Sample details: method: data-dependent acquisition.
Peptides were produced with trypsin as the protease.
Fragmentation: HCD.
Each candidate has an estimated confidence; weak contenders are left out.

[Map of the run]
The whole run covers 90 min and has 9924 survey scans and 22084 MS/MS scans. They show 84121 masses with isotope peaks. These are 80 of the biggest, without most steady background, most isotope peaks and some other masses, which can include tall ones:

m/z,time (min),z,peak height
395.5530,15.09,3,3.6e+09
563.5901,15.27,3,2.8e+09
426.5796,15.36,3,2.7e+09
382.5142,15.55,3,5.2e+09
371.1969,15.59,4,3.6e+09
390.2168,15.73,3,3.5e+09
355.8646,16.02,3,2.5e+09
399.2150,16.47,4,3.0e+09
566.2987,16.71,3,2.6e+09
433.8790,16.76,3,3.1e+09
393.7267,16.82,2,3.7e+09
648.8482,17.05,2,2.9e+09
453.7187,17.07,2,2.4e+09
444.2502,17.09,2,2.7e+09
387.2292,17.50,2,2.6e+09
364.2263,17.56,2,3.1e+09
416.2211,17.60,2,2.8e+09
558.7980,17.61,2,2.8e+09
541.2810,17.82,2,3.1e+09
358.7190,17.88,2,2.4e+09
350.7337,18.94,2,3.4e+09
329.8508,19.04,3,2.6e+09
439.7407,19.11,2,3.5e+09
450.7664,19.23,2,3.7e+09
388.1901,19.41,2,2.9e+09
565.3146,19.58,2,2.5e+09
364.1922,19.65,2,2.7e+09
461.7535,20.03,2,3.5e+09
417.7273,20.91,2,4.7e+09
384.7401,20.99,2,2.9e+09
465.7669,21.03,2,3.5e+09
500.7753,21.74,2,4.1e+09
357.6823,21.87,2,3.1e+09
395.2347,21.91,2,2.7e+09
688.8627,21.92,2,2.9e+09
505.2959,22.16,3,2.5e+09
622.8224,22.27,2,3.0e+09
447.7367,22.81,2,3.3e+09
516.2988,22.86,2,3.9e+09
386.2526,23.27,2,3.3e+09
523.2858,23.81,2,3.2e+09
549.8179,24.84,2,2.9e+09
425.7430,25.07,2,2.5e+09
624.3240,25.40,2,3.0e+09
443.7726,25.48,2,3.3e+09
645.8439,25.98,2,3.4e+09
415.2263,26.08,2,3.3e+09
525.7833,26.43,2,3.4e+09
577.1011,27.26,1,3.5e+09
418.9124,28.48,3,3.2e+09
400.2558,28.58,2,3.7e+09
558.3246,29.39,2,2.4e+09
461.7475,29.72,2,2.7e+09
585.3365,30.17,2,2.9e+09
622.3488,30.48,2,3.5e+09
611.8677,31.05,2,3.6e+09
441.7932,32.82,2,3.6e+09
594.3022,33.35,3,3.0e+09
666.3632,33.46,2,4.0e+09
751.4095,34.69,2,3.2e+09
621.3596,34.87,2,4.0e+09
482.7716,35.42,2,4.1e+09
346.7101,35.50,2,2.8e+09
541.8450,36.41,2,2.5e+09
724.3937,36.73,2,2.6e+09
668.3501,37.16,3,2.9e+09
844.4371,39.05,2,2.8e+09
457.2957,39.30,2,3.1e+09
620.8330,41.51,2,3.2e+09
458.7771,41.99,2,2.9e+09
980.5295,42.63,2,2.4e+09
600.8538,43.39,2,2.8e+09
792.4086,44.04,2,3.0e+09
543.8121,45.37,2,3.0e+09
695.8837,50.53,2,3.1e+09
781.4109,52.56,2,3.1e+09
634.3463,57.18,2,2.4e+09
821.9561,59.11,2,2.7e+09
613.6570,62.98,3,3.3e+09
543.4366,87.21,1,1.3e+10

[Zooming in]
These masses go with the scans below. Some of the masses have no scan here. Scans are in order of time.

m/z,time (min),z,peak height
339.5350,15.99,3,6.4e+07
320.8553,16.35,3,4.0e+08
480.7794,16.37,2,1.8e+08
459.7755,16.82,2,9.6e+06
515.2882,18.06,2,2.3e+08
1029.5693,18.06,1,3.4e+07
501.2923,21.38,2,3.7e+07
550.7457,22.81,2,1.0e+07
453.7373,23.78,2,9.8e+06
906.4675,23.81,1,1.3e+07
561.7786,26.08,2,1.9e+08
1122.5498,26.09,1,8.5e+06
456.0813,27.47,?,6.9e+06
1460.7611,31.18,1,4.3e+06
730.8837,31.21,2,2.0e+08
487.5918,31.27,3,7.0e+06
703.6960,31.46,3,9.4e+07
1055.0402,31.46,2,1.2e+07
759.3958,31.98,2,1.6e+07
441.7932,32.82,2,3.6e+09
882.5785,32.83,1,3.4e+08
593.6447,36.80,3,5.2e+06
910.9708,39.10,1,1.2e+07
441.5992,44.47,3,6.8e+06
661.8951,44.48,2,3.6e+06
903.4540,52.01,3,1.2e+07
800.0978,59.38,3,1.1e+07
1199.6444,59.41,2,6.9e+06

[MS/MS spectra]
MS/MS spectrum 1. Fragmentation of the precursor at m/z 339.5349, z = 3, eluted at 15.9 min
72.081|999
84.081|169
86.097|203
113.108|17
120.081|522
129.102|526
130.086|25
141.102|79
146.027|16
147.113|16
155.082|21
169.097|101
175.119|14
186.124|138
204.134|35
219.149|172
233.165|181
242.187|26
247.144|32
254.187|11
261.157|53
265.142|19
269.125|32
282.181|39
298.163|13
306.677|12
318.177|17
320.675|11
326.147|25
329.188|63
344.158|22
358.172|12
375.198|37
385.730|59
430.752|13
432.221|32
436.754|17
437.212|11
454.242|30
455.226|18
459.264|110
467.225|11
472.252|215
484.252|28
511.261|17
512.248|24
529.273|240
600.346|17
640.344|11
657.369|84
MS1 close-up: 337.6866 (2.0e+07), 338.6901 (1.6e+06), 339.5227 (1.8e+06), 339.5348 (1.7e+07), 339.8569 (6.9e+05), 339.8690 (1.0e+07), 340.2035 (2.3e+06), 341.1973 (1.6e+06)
Marked peaks: imm. V = 72.081; imm. K-NH3 = 84.081; imm. L/I = 86.097; imm. F = 120.081; y1-H2O = 129.102; y1-NH3 = 130.086; y1 = 147.113; int. PG = 155.082; y2-H2O = 186.124; y2 = 204.134; a2 = 219.149; int. FI-CO = 233.165; b2 = 247.144; int. FI = 261.157; int. PGN = 269.125; y3 = 318.177; y6-NH3++ = 320.675; int. PGNG = 326.147; y6++ = 329.188; y4-NH3 = 358.172; y4 = 375.198; y7++ = 385.730; int. K(+57.02)PGN = 454.242; y5-NH3 = 455.226; y8++ = 459.264; y5 = 472.252; y6-NH3 = 640.344; y6 = 657.369
Possible peptides: {"VFIK(+57.02)PGNGK": "about even"}

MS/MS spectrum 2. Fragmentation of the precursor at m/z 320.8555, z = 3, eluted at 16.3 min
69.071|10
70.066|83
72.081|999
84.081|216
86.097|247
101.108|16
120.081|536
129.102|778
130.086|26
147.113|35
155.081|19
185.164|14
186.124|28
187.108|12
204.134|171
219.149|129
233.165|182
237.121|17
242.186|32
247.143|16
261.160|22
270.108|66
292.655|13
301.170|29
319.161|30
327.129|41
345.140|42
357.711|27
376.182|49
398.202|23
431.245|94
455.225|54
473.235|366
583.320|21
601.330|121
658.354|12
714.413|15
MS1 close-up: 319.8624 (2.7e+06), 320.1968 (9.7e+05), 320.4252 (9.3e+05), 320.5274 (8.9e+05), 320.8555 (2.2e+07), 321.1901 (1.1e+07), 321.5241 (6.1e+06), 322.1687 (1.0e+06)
Marked peaks: imm. P = 70.066; imm. V = 72.081; imm. K-NH3 = 84.081; imm. L/I = 86.097; imm. K = 101.108; imm. F = 120.081; y1-H2O = 129.102; y1-NH3 = 130.086; y1 = 147.113; int. PG = 155.081; y2-H2O = 186.124; y2-NH3 = 187.108; y2 = 204.134; a2 = 219.149; int. FI-CO = 233.165; y5++ = 237.121; int. IK = 242.186; b2 = 247.143; int. FI = 261.160; int. PGN(+0.98) = 270.108; y6-NH3++ = 292.655; y6++ = 301.170; y3 = 319.161; int. PGN(+0.98)G = 327.129; y7++ = 357.711; y4 = 376.182; int. KPGN(+0.98) = 398.202; y8++ = 431.245; y5 = 473.235; y6 = 601.330; y7 = 714.413
Possible peptides: {"VFIKPGN(+0.98)GK": "almost certain"}

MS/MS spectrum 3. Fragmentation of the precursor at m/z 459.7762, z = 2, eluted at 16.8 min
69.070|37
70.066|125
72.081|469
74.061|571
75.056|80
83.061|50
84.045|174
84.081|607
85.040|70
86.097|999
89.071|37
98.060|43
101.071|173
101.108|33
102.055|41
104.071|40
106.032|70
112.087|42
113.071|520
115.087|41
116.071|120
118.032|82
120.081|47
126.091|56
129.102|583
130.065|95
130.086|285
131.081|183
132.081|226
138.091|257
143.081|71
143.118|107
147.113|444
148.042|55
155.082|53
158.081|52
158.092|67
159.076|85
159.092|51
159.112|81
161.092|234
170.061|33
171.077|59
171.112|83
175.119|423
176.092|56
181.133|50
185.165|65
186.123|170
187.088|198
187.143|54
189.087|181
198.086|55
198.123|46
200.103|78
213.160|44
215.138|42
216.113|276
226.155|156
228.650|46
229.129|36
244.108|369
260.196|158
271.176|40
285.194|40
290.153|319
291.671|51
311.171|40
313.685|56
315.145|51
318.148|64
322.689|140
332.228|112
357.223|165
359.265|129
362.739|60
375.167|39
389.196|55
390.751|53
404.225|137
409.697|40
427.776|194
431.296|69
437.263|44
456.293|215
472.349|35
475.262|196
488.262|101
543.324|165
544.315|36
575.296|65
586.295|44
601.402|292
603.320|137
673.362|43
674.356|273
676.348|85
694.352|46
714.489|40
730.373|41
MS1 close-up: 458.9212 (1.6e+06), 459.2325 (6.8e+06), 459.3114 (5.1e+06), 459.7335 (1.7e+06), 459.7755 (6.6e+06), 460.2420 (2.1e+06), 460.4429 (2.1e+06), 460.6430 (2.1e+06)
Marked peaks: imm. V = 72.081; imm. K-NH3 = 84.081; imm. L/I = 86.097; imm. K = 101.108; y1-H2O = 129.102; y1-NH3 = 130.086; y1 = 147.113; int. VGK = 285.194; a2 = 290.153; b3-CH4SO = 311.171; b2 = 318.148; y3 = 332.228; b3 = 375.167; prec-CH4SO++ = 427.776; y4 = 431.296; y6 = 601.402; y7 = 714.489
Possible peptides: {"(+57.02)-M(+15.99)IGLVGKK": "more likely than not"}

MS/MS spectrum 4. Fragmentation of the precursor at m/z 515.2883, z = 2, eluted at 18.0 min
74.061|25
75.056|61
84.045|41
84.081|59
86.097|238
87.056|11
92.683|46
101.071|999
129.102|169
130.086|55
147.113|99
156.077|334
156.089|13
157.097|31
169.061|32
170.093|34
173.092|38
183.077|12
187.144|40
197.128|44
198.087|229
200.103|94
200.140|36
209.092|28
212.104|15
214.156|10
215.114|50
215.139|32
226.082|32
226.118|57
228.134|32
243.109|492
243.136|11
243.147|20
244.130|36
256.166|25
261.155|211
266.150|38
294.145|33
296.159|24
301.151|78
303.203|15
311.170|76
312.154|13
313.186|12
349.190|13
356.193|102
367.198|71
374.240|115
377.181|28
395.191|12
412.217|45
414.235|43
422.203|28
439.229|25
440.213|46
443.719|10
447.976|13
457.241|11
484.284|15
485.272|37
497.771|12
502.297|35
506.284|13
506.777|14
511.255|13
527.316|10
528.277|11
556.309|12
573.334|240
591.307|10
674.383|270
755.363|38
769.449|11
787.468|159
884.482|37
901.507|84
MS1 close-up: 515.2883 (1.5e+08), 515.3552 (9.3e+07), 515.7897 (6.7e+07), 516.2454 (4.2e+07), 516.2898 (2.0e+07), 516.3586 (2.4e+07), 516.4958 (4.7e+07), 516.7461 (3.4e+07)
Marked peaks: imm. T = 74.061; imm. Q-NH3 = 84.045; imm. K-NH3 = 84.081; imm. L/I = 86.097; imm. N = 87.056; a1 = 101.071; y1-H2O = 129.102; y1-NH3 = 130.086; y1 = 147.113; int. TA = 173.092; int. LT-CO = 187.144; int. LT-H2O = 197.128; int. AQ = 200.103; int. NL-CO = 200.140; a2 = 215.114; int. LT = 215.139; b2-NH3 = 226.082; int. NL = 228.134; b2 = 243.109; y4-NH3++ = 243.136; y2-H2O = 243.147; y2-NH3 = 244.130; y2 = 261.155; int. TAQ = 301.151; int. AQI = 313.186; b3 = 356.193; y3 = 374.240; int. LTAQ = 414.235; b4-H2O = 439.229; b4-NH3 = 440.213; b4 = 457.241; y4-H2O = 484.284; y4-NH3 = 485.272; y4 = 502.297; prec-H2O++ = 506.284; prec-NH3++ = 506.777; b5-NH3 = 511.255; b5 = 528.277; y5-NH3 = 556.309; y5 = 573.334; y6 = 674.383; y7-H2O = 769.449; y7 = 787.468; y8-NH3 = 884.482; y8 = 901.507
Possible peptides: {"(+57.02)-ANLTAQINK": "highly likely"}

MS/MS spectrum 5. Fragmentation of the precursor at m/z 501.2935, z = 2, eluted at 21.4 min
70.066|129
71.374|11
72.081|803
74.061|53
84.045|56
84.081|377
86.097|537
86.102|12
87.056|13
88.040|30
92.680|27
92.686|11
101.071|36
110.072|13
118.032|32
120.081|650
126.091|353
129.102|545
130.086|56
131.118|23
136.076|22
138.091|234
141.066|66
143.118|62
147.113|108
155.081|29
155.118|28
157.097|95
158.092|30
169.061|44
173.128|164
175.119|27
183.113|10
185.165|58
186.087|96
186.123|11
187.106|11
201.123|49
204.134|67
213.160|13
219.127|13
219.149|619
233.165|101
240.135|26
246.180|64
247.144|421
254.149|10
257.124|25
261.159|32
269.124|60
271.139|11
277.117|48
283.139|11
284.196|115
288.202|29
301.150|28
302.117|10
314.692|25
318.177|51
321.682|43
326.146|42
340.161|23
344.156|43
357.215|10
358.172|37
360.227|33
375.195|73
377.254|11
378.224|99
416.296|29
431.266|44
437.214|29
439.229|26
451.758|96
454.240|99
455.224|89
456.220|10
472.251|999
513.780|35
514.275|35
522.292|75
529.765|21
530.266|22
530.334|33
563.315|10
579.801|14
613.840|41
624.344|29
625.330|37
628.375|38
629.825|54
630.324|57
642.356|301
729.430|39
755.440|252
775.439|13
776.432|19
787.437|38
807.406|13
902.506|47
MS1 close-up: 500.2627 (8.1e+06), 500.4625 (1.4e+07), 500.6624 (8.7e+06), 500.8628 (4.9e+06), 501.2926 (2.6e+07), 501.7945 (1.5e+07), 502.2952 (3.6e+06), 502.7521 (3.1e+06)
Compared with scan 2, this peptide measures about 41.03 Da heavier. The peaks in common include scan 2's b2, y1 and y2. Moved by the same mass, divided by the ion's charge: that scan's y6 to 642.356, y6++ to 321.682, y7 to 755.440, y7++ to 378.224, y8++ to 451.758.
Marked peaks: imm. P = 70.066; imm. V = 72.081; imm. K-NH3 = 84.081; imm. L/I = 86.097; imm. N = 87.056; imm. F = 120.081; imm. K(ac)-NH3 = 126.091; y1-H2O = 129.102; y1-NH3 = 130.086; imm. K(ac) = 143.118; y1 = 147.113; int. PG = 155.081; y2-H2O = 186.123; y2-NH3 = 187.106; y2 = 204.134; a2 = 219.149; int. FI-CO = 233.165; b2 = 247.144; int. FI = 261.159; int. PGN = 269.124; int. IK(+42.01) = 284.196; y3-NH3 = 301.150; y3 = 318.177; y6++ = 321.682; int. PGNG = 326.146; y4-NH3 = 358.172; b3 = 360.227; y4 = 375.195; y7++ = 378.224; int. FIK(+42.01) = 431.266; int. K(+42.01)PGN = 439.229; y8++ = 451.758; y5-NH3 = 455.224; y5 = 472.251; b4 = 530.334; y6-NH3 = 625.330; y6 = 642.356; y7 = 755.440; y8 = 902.506
Possible peptides: {"VFIK(+42.01)PGNGK": "highly likely"}

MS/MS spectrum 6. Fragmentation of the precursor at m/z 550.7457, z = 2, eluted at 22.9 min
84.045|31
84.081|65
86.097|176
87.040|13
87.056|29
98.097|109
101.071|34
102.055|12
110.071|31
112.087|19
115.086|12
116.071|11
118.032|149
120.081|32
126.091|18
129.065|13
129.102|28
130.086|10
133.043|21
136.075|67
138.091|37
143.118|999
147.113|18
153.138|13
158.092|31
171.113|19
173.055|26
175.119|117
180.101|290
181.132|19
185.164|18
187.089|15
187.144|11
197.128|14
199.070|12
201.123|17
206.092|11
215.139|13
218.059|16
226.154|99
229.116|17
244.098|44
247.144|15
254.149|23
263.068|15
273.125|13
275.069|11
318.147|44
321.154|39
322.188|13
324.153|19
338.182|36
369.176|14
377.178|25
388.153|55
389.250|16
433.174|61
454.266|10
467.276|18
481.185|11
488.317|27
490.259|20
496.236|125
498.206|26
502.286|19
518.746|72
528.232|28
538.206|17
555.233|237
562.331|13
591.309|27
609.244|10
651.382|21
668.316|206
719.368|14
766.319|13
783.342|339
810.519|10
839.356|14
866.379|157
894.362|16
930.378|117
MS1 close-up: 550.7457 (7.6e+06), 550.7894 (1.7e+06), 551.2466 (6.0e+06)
Marked peaks: imm. L/I = 86.097; imm. R-NH3 = 112.087; imm. C(cam) = 133.043; imm. Y = 136.075; a1 = 143.118; y1-NH3 = 158.092; b1 = 171.113; y1 = 175.119; int. DL-CO = 201.123; int. GC(+57.02) = 218.059; int. DL = 229.116; b2-CH4SO = 254.149; int. M(+15.99)D = 263.068; b2 = 318.147; y2-NH3 = 321.154; y2 = 338.182; b3-CH4SO = 369.176; b3 = 433.174; y3-NH3 = 481.185; y3 = 498.206; prec-CH4SO++ = 518.746; y4-NH3 = 538.206; y4 = 555.233; y5 = 668.316; y6-NH3 = 766.319; y6 = 783.342; y7-CH4SO = 866.379; y7 = 930.378
Possible peptides: {"(+57.02)-LM(+15.99)DLGC(+57.02)YR": "highly likely"}

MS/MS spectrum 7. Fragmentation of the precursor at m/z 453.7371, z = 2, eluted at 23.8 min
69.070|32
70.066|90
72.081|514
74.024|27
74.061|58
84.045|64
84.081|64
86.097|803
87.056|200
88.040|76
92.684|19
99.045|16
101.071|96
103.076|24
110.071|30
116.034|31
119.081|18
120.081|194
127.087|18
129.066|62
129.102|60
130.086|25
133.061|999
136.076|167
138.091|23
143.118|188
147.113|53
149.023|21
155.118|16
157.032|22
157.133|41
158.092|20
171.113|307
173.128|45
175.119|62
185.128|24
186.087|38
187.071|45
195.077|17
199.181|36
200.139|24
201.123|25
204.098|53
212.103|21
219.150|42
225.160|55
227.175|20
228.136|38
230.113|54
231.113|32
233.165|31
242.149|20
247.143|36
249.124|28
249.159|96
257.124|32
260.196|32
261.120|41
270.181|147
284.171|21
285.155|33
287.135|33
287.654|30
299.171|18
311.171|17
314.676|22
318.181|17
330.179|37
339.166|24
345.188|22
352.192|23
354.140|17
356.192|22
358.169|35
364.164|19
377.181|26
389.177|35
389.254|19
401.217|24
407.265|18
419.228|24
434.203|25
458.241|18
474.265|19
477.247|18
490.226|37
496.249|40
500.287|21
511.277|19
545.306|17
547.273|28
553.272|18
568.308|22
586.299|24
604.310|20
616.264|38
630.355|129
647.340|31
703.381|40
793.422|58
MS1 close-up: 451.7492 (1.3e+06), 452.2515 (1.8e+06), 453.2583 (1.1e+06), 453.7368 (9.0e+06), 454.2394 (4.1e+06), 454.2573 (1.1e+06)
Marked peaks: imm. V = 72.081; imm. T = 74.061; imm. Q-NH3 = 84.045; imm. N = 87.056; imm. Q = 101.071; y1-NH3 = 116.034; imm. F = 120.081; y1 = 133.061; a2 = 143.118; b2 = 171.113; y2-H2O = 186.087; y2-NH3 = 187.071; y2 = 204.098; int. QGA = 257.124; y3 = 261.120; b3 = 270.181; int. TQG = 287.135; int. AVF = 318.181; int. TQGA = 358.169; int. FTQ = 377.181; y4 = 389.177; int. AVFT = 419.228; int. FTQG = 434.203; y5 = 490.226; b5-H2O = 500.287; b7 = 703.381
Possible peptides: {"VAVFTQGAN": "almost certain"}

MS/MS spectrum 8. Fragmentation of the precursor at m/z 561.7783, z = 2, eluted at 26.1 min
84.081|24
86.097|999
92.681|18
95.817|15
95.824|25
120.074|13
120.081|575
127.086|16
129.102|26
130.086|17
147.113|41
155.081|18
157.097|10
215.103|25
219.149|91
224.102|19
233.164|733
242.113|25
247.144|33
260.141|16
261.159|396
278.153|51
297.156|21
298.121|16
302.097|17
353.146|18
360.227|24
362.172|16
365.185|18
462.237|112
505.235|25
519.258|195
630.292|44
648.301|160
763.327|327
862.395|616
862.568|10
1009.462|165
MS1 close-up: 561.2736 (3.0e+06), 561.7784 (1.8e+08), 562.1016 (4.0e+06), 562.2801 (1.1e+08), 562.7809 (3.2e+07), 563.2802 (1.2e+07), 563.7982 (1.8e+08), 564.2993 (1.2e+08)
Marked peaks: imm. K-NH3 = 84.081; imm. L/I = 86.097; imm. F = 120.081; int. GP-CO = 127.086; y1-H2O = 129.102; y1-NH3 = 130.086; y1 = 147.113; int. GP = 155.081; int. VD = 215.103; int. FV-CO = 219.149; int. GPS-H2O = 224.102; a2 = 233.164; int. GPS = 242.113; int. FV = 247.144; y2-H2O = 260.141; b2 = 261.159; y2 = 278.153; int. DEG = 302.097; b3 = 360.227; int. FVD = 362.172; y3 = 365.185; y4 = 462.237; y9++ = 505.235; y5 = 519.258; y6-H2O = 630.292; y6 = 648.301; y7 = 763.327; y8 = 862.395; y9 = 1009.462
Possible peptides: {"IFVDEGPSMK": "almost certain"}

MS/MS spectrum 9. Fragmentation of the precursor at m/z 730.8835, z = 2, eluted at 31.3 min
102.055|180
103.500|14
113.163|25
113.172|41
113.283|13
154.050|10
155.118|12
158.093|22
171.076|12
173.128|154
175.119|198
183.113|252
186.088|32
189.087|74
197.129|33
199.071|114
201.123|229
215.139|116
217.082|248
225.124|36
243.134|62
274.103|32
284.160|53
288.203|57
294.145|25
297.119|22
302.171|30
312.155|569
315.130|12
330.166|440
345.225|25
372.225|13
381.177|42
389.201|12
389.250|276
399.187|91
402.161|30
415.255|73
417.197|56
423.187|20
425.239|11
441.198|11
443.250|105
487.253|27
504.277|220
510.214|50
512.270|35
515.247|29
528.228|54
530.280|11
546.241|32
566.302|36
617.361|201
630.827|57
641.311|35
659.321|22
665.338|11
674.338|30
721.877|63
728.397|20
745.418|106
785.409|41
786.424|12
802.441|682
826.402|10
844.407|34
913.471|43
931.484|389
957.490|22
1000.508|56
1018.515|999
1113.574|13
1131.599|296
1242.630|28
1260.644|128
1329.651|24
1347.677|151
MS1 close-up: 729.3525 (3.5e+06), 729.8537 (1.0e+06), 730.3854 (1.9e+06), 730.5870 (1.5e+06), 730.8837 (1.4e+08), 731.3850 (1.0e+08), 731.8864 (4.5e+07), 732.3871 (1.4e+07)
Marked peaks: imm. E = 102.055; y1-NH3 = 158.093; a2 = 173.128; y1 = 175.119; b2-H2O = 183.113; int. GQ = 186.088; int. SE-CO = 189.087; int. TL-H2O = 197.129; int. SE-H2O = 199.071; b2 = 201.123; int. TL = 215.139; int. SE = 217.082; int. EL-H2O = 225.124; int. EL = 243.134; int. SEG = 274.103; y2 = 288.203; int. EGQ-H2O = 297.119; a3 = 302.171; b3-H2O = 312.155; int. EGQ = 315.130; b3 = 330.166; y3-NH3 = 372.225; y3 = 389.250; int. SEGQ = 402.161; a4 = 415.255; int. SELS = 417.197; b4-H2O = 425.239; b4 = 443.250; y4-NH3 = 487.253; y4 = 504.277; b5-H2O = 512.270; b5 = 530.280; y10++ = 566.302; y5 = 617.361; y11++ = 630.827; b6-H2O = 641.311; b6 = 659.321; y12-H2O++ = 665.338; y12++ = 674.338; prec-H2O++ = 721.877; y6-NH3 = 728.397; y6 = 745.418; y7-NH3 = 785.409; y7 = 802.441; b8-H2O = 826.402; b8 = 844.407; y8-H2O = 913.471; y8 = 931.484; b9 = 957.490; y9-H2O = 1000.508; y9 = 1018.515; y10 = 1131.599; y11-H2O = 1242.630; y11 = 1260.644; y12-H2O = 1329.651; y12 = 1347.677
Possible peptides: {"ISELSEGQIDTLR": "almost certain"}

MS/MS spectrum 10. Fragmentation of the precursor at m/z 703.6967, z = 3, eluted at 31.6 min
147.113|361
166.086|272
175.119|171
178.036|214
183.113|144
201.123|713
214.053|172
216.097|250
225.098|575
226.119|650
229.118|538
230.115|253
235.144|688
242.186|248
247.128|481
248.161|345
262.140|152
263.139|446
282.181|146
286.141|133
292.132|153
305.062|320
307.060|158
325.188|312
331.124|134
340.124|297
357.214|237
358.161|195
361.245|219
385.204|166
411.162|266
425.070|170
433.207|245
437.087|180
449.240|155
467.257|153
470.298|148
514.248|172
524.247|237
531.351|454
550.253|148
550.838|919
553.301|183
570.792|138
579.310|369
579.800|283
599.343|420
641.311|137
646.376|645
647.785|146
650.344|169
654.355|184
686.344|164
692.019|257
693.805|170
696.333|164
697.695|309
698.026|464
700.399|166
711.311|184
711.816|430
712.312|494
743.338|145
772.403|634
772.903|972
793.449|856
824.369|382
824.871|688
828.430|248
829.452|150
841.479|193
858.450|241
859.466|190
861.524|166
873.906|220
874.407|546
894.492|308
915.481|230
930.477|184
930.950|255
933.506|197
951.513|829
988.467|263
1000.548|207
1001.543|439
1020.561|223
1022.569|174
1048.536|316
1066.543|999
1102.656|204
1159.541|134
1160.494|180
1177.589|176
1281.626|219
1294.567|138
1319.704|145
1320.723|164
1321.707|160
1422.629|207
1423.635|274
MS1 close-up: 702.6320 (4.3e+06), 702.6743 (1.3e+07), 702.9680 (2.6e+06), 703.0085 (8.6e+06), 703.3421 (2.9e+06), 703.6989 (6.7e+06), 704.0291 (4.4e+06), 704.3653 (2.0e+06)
Marked peaks: y1 = 147.113; b2 = 242.186; y2 = 248.161; int. SQD = 331.124; b3 = 357.214; int. DLE = 358.161; y3 = 361.245; int. FDK(+42.01) = 433.207; b8-H2O++ = 449.240; y8-H2O++ = 467.257; b4 = 470.298; y4 = 531.351; b5 = 599.343; y5 = 646.376; prec-H2O+++ = 697.695; prec-NH3+++ = 698.026; y6 = 793.449; y7 = 894.492; b8 = 915.481; y8-H2O = 933.506; y8 = 951.513; y9-H2O = 1048.536; y9 = 1066.543; y11 = 1281.626
Possible peptides: {"LKDLETQSQDGTFDK(+42.01)LTK": "highly likely"}

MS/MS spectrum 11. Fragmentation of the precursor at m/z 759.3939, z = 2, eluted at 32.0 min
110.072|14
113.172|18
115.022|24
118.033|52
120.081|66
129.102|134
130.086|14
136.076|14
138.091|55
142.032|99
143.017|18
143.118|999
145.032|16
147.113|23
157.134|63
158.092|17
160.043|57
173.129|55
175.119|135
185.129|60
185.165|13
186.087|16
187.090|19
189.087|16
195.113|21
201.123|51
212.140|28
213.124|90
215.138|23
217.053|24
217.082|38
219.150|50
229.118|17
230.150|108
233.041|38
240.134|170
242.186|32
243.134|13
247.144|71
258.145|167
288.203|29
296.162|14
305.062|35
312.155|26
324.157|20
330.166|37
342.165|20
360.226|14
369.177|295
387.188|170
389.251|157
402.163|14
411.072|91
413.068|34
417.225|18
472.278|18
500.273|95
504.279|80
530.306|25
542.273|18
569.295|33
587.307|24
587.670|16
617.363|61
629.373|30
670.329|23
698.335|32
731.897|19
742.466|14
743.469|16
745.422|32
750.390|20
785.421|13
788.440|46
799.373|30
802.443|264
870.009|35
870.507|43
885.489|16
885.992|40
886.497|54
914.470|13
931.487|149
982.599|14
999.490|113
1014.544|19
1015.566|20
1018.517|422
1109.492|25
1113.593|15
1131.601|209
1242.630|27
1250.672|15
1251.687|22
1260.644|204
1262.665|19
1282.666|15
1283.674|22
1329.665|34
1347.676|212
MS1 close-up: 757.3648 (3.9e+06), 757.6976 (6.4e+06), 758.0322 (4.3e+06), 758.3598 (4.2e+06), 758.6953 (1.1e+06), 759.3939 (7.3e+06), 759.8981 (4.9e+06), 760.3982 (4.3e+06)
Relative to scan 9, this peptide measures about 57.02 Da heavier. Recurring here: that scan's y5, y6, y7, y8, y9, y10, y11 and y12. Moved by the same mass: scan 9's b2 to 258.145, b3 to 387.188, b4 to 500.273, b5 to 587.307.
Marked peaks: a1 = 143.118; y1-NH3 = 158.092; int. LS-CO = 173.129; y1 = 175.119; int. GQ = 186.087; int. SE-CO = 189.087; int. LS = 201.123; int. TL = 215.138; int. SE = 217.082; int. ID = 229.118; a2 = 230.150; b2-H2O = 240.134; int. EL = 243.134; b2 = 258.145; y2 = 288.203; int. SEL-H2O = 312.155; int. SEL = 330.166; b3-H2O = 369.177; b3 = 387.188; y3 = 389.251; int. SEGQ = 402.163; a4 = 472.278; b4 = 500.273; y4 = 504.279; b5-H2O = 569.295; b5 = 587.307; y5 = 617.363; b6-H2O = 698.335; y6 = 745.422; prec-H2O++ = 750.390; y7-NH3 = 785.421; y7 = 802.443; y8 = 931.487; y9 = 1018.517; y10-H2O = 1113.593; y10 = 1131.601; y11-H2O = 1242.630; y11 = 1260.644; y12-H2O = 1329.665; y12 = 1347.676
Possible peptides: {"(+57.02)-ISELSEGQIDTLR": "more likely than not"}

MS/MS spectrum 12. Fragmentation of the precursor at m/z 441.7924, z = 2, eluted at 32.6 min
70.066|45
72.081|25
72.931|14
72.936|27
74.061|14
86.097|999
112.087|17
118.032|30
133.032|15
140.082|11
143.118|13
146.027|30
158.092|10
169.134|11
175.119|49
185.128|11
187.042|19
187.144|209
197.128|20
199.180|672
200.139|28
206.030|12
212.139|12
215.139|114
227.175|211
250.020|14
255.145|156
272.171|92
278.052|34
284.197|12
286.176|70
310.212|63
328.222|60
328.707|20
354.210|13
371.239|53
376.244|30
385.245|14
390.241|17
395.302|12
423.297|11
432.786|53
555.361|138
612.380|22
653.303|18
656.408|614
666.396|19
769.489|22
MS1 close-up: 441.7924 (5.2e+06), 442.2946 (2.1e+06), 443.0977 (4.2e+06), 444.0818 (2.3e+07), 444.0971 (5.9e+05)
Marked peaks: imm. P = 70.066; imm. V = 72.081; imm. T = 74.061; imm. L/I = 86.097; imm. R-NH3 = 112.087; y1-NH3 = 158.092; int. VP-CO = 169.134; y1 = 175.119; int. IA = 185.128; int. IT-CO = 187.144; int. VP = 197.128; a2 = 199.180; int. IT = 215.139; b2 = 227.175; y2-NH3 = 255.145; y2 = 272.171; int. IAV = 284.197; int. TIA = 286.176; b3-H2O = 310.212; b3 = 328.222; y6++ = 328.707; y3-NH3 = 354.210; y3 = 371.239; y7-H2O++ = 376.244; y7++ = 385.245; b4-H2O = 423.297; prec-H2O++ = 432.786; y5 = 555.361; y6 = 656.408; y7 = 769.489
Possible peptides: {"LITIAVPR": "almost certain"}

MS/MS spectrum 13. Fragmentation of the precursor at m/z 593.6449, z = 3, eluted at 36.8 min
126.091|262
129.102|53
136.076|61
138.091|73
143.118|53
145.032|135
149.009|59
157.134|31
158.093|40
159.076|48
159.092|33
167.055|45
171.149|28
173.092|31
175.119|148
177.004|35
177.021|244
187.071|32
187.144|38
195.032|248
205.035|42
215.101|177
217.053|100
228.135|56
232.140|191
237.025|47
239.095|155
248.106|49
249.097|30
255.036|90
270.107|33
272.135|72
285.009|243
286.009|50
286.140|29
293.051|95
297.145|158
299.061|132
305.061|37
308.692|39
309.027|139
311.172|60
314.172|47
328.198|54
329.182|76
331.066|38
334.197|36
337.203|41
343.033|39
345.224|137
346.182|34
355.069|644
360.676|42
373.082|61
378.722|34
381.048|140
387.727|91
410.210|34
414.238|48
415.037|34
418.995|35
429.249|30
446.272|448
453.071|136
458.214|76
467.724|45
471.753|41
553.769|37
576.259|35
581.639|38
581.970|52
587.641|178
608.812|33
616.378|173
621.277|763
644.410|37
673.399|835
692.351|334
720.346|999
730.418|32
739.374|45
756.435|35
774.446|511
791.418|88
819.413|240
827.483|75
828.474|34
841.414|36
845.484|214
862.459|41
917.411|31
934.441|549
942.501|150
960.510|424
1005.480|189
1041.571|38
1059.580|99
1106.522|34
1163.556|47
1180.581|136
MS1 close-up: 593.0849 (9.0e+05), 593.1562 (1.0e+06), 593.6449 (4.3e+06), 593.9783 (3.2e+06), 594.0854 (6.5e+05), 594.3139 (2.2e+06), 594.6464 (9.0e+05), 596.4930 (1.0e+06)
Marked peaks: imm. K(ac)-NH3 = 126.091; imm. Y = 136.076; imm. K(ac) = 143.118; y1-NH3 = 158.093; int. TG = 159.076; imm. W = 159.092; int. AT = 173.092; y1 = 175.119; int. DA = 187.071; int. VD = 215.101; int. GK(+42.01) = 228.135; y2 = 232.140; b2 = 272.135; int. VDA = 286.140; y5++ = 308.692; int. TGK(+42.01)-H2O = 311.172; int. VVD = 314.172; y3-NH3 = 328.198; int. TGK(+42.01) = 329.182; y6++ = 337.203; y3 = 345.224; b5++ = 360.676; y7-H2O++ = 378.722; y7++ = 387.727; b6++ = 410.210; y8-H2O++ = 414.238; y4-NH3 = 429.249; y4 = 446.272; b3 = 458.214; b7++ = 467.724; y9-H2O++ = 471.753; b9++ = 553.769; prec-H2O+++ = 587.641; y5 = 616.378; b4 = 621.277; y6 = 673.399; a5 = 692.351; b5 = 720.346; y7-H2O = 756.435; y7 = 774.446; a6 = 791.418; b6 = 819.413; y8 = 845.484; b7-NH3 = 917.411; b7 = 934.441; y9-H2O = 942.501; y9 = 960.510; b8 = 1005.480; y10-H2O = 1041.571; y10 = 1059.580; b9 = 1106.522; b10 = 1163.556
Possible peptides: {"RDWYVVDATGK(+42.01)TLGR": "highly likely"}

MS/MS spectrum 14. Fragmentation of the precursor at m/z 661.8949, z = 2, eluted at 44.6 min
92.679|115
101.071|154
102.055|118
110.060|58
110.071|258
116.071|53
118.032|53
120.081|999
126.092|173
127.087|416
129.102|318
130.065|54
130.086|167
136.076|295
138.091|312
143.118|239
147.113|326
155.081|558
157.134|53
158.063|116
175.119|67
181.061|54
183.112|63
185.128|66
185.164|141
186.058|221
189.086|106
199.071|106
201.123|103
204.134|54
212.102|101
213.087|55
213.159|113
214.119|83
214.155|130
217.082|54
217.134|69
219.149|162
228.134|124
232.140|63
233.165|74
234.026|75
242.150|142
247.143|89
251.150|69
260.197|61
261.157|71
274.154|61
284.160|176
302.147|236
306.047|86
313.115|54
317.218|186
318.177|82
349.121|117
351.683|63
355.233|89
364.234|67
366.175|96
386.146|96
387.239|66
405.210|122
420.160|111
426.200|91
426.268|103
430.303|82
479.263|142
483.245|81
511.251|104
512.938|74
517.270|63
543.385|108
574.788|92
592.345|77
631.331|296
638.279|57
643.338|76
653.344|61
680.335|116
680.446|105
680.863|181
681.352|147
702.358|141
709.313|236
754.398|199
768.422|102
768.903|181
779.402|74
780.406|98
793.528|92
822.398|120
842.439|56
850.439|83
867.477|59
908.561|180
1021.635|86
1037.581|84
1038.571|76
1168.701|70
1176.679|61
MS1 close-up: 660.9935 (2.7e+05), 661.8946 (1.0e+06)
Marked peaks: imm. H = 110.071; imm. F = 120.081; imm. K(ac)-NH3 = 126.092; a2 = 127.087; y1-H2O = 129.102; y1-NH3 = 130.086; imm. K(ac) = 143.118; y1 = 147.113; b2 = 155.081; a3 = 274.154; b3 = 302.147; y2 = 317.218; int. LHL = 364.234; int. DLH = 366.175; y3 = 430.303; int. IDLH = 479.263; y4 = 543.385; b6 = 643.338; y5 = 680.446; b7 = 780.406; y6 = 793.528; y7 = 908.561; y8 = 1021.635; y9 = 1168.701; b10 = 1176.679
Possible peptides: {"GPFIDLHLLK(+42.01)K": "highly likely"}

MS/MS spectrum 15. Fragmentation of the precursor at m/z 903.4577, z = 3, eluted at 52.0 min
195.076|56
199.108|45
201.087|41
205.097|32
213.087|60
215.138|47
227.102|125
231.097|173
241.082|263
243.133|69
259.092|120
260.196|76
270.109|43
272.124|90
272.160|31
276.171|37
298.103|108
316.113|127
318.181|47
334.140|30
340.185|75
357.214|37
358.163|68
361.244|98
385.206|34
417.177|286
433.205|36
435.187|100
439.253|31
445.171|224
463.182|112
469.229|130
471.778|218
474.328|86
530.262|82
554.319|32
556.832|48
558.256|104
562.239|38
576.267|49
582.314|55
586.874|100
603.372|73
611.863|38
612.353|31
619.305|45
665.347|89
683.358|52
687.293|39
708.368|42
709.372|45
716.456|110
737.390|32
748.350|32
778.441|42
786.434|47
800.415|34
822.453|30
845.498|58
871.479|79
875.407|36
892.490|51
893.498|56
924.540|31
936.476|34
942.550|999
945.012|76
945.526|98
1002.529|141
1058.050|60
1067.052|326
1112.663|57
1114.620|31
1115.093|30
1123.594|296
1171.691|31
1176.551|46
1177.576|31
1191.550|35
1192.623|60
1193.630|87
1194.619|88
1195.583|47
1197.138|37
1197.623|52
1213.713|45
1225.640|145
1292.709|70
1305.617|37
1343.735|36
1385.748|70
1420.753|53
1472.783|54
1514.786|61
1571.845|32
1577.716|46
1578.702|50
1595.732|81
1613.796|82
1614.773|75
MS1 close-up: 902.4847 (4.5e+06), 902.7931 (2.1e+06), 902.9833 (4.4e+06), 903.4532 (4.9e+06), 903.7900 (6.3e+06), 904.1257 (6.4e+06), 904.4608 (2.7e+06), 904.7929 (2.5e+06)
Marked peaks: int. PE-CO = 199.108; int. GF = 205.097; int. LT = 215.138; int. PE = 227.102; a2 = 231.097; b2-H2O = 241.082; int. IE = 243.133; b2 = 259.092; y2 = 260.196; int. TK(+42.01) = 272.160; int. FK = 276.171; b3-H2O = 298.103; b3 = 316.113; int. GFI = 318.181; int. EGF = 334.140; int. PEL = 340.185; int. KVE = 357.214; int. IED = 358.163; y3 = 361.244; a4 = 435.187; b4-H2O = 445.171; b4 = 463.182; int. PELE = 469.229; y8++ = 471.778; y4 = 474.328; y9++ = 556.832; b5-H2O = 558.256; b5 = 576.267; int. PELEL = 582.314; y5 = 603.372; int. PELELT = 683.358; b6-H2O = 687.293; y6 = 716.456; y7 = 845.498; y15++ = 871.479; y8-H2O = 924.540; y8 = 942.550; y16++ = 945.012; y17++ = 1002.529; y18-H2O++ = 1058.050; y18++ = 1067.052; y9 = 1112.663; y19++ = 1123.594; b10-H2O = 1176.551; y20++ = 1197.138; y10 = 1213.713; y21++ = 1225.640; y12 = 1385.748; y13 = 1514.786; b14-H2O = 1578.702
Possible peptides: {"EEGFIEDFKVEGDTK(+42.01)PELELTLK": "highly likely"}

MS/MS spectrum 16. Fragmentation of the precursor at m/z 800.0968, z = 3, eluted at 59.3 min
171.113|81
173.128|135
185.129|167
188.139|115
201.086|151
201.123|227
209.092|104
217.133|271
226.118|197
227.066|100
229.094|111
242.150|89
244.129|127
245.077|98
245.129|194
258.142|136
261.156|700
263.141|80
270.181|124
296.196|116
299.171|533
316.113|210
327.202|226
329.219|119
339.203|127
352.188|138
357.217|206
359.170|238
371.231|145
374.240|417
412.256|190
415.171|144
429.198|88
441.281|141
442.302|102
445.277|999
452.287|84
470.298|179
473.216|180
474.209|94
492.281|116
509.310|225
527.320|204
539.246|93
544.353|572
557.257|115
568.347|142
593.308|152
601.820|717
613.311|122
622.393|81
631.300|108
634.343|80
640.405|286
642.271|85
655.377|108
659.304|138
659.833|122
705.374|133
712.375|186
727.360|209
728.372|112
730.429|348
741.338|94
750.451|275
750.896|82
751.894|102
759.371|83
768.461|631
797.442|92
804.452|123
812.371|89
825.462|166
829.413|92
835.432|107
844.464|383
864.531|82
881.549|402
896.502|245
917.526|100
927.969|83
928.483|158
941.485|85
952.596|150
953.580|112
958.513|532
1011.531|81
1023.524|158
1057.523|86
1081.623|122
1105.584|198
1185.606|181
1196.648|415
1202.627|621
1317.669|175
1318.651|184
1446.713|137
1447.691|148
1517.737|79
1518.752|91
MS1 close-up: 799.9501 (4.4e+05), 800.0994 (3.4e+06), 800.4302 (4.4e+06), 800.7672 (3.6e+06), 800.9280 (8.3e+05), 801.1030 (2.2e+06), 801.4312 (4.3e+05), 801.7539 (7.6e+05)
Marked peaks: int. LG = 171.113; a2 = 173.128; int. LA = 185.129; int. AE = 201.086; b2 = 201.123; int. PF-CO = 217.133; int. ED-H2O = 227.066; int. NN = 229.094; int. QL = 242.150; y2-NH3 = 244.129; int. ED = 245.077; int. PF = 245.129; y2 = 261.156; int. VK(+42.01) = 270.181; b3-H2O = 296.196; int. K(+42.01)Q = 299.171; int. AED = 316.113; int. GVK(+42.01) = 327.202; y3-NH3 = 357.217; int. PFN = 359.170; b4 = 371.231; y3 = 374.240; int. K(+42.01)QL = 412.256; int. NNW = 415.171; int. LAED = 429.198; b8++ = 441.281; a5 = 442.302; y4 = 445.277; b5-H2O = 452.287; b5 = 470.298; int. PFNN = 473.216; y5-NH3 = 527.320; y5 = 544.353; y10-NH3++ = 593.308; y10++ = 601.820; b6-H2O = 622.393; b6 = 640.405; b13-NH3++ = 712.375; y6 = 730.429; b7-H2O = 750.451; y13++ = 759.371; b7 = 768.461; y7 = 844.464; b8-NH3 = 864.531; b8 = 881.549; b16++ = 927.969; y8-NH3 = 941.485; b9 = 952.596; y8 = 958.513; b10 = 1081.623; y9 = 1105.584; y10-NH3 = 1185.606; b11 = 1196.648; y10 = 1202.627; y11 = 1317.669; y12 = 1446.713; y13 = 1517.737; y13 iso1 = 1518.752
Possible peptides: {"ISLGVK(+42.01)QLAEDPFNNWVALNK": "highly likely"}

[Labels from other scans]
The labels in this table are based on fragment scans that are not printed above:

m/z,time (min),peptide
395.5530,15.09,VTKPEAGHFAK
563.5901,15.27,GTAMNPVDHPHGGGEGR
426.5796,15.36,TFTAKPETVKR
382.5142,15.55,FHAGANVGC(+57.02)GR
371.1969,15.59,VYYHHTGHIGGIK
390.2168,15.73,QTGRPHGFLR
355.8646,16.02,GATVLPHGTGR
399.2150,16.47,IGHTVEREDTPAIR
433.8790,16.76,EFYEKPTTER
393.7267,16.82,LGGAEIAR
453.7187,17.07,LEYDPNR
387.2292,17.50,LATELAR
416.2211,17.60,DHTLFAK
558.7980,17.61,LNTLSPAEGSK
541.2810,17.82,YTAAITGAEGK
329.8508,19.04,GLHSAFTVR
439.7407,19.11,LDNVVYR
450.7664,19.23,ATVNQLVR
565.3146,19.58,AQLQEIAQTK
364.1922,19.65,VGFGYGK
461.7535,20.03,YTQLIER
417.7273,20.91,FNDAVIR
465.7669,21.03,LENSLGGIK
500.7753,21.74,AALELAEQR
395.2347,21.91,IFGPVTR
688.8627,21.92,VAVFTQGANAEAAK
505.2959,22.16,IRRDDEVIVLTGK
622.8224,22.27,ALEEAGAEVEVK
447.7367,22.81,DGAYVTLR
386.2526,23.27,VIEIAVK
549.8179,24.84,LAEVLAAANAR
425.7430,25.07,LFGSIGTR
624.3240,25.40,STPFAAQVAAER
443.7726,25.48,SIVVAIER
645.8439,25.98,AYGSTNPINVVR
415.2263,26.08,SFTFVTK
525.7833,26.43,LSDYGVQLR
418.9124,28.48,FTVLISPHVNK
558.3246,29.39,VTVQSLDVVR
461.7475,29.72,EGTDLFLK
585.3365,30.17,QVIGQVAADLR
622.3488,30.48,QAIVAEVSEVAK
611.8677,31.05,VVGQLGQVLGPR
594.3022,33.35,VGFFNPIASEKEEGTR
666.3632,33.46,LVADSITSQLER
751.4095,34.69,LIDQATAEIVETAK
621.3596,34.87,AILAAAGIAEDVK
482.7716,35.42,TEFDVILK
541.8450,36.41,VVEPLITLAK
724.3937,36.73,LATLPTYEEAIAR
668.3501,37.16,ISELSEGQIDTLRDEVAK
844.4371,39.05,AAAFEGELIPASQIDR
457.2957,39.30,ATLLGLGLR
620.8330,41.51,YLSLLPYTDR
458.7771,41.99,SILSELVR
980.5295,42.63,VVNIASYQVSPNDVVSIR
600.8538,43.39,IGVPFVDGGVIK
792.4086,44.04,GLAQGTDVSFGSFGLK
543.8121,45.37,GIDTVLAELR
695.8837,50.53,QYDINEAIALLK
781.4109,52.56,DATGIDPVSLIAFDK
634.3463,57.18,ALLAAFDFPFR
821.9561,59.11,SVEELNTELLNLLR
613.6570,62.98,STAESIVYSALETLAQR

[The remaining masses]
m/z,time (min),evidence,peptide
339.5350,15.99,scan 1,VFIK(+57.02)PGNGK (uncertain)
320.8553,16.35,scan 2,VFIKPGN(+0.98)GK
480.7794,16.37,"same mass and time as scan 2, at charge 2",VFIKPGN(+0.98)GK
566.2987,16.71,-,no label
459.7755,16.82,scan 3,(+57.02)-M(+15.99)IGLVGKK (uncertain)
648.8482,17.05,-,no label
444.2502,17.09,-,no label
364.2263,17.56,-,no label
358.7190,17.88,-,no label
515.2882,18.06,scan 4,(+57.02)-ANLTAQINK
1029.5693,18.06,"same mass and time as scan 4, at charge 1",(+57.02)-ANLTAQINK
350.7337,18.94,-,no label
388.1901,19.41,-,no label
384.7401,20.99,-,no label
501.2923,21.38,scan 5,VFIK(+42.01)PGNGK
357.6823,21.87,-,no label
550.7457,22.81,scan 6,(+57.02)-LM(+15.99)DLGC(+57.02)YR
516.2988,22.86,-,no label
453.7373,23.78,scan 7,VAVFTQGAN
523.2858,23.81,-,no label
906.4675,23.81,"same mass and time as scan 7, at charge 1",VAVFTQGAN
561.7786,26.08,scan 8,IFVDEGPSMK
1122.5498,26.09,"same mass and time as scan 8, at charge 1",IFVDEGPSMK
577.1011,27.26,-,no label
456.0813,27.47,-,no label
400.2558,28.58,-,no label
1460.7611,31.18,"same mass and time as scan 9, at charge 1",ISELSEGQIDTLR
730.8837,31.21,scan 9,ISELSEGQIDTLR
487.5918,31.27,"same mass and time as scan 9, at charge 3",ISELSEGQIDTLR
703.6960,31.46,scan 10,LKDLETQSQDGTFDK(+42.01)LTK
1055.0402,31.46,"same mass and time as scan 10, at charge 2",LKDLETQSQDGTFDK(+42.01)LTK
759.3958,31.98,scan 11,(+57.02)-ISELSEGQIDTLR (uncertain)
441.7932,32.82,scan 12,LITIAVPR
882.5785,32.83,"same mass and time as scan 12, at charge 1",LITIAVPR
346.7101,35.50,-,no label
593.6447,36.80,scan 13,RDWYVVDATGK(+42.01)TLGR
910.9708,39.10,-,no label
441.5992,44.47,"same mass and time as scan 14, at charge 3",GPFIDLHLLK(+42.01)K
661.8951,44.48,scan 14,GPFIDLHLLK(+42.01)K
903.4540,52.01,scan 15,EEGFIEDFKVEGDTK(+42.01)PELELTLK
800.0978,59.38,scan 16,ISLGVK(+42.01)QLAEDPFNNWVALNK
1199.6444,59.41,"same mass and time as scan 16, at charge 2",ISLGVK(+42.01)QLAEDPFNNWVALNK
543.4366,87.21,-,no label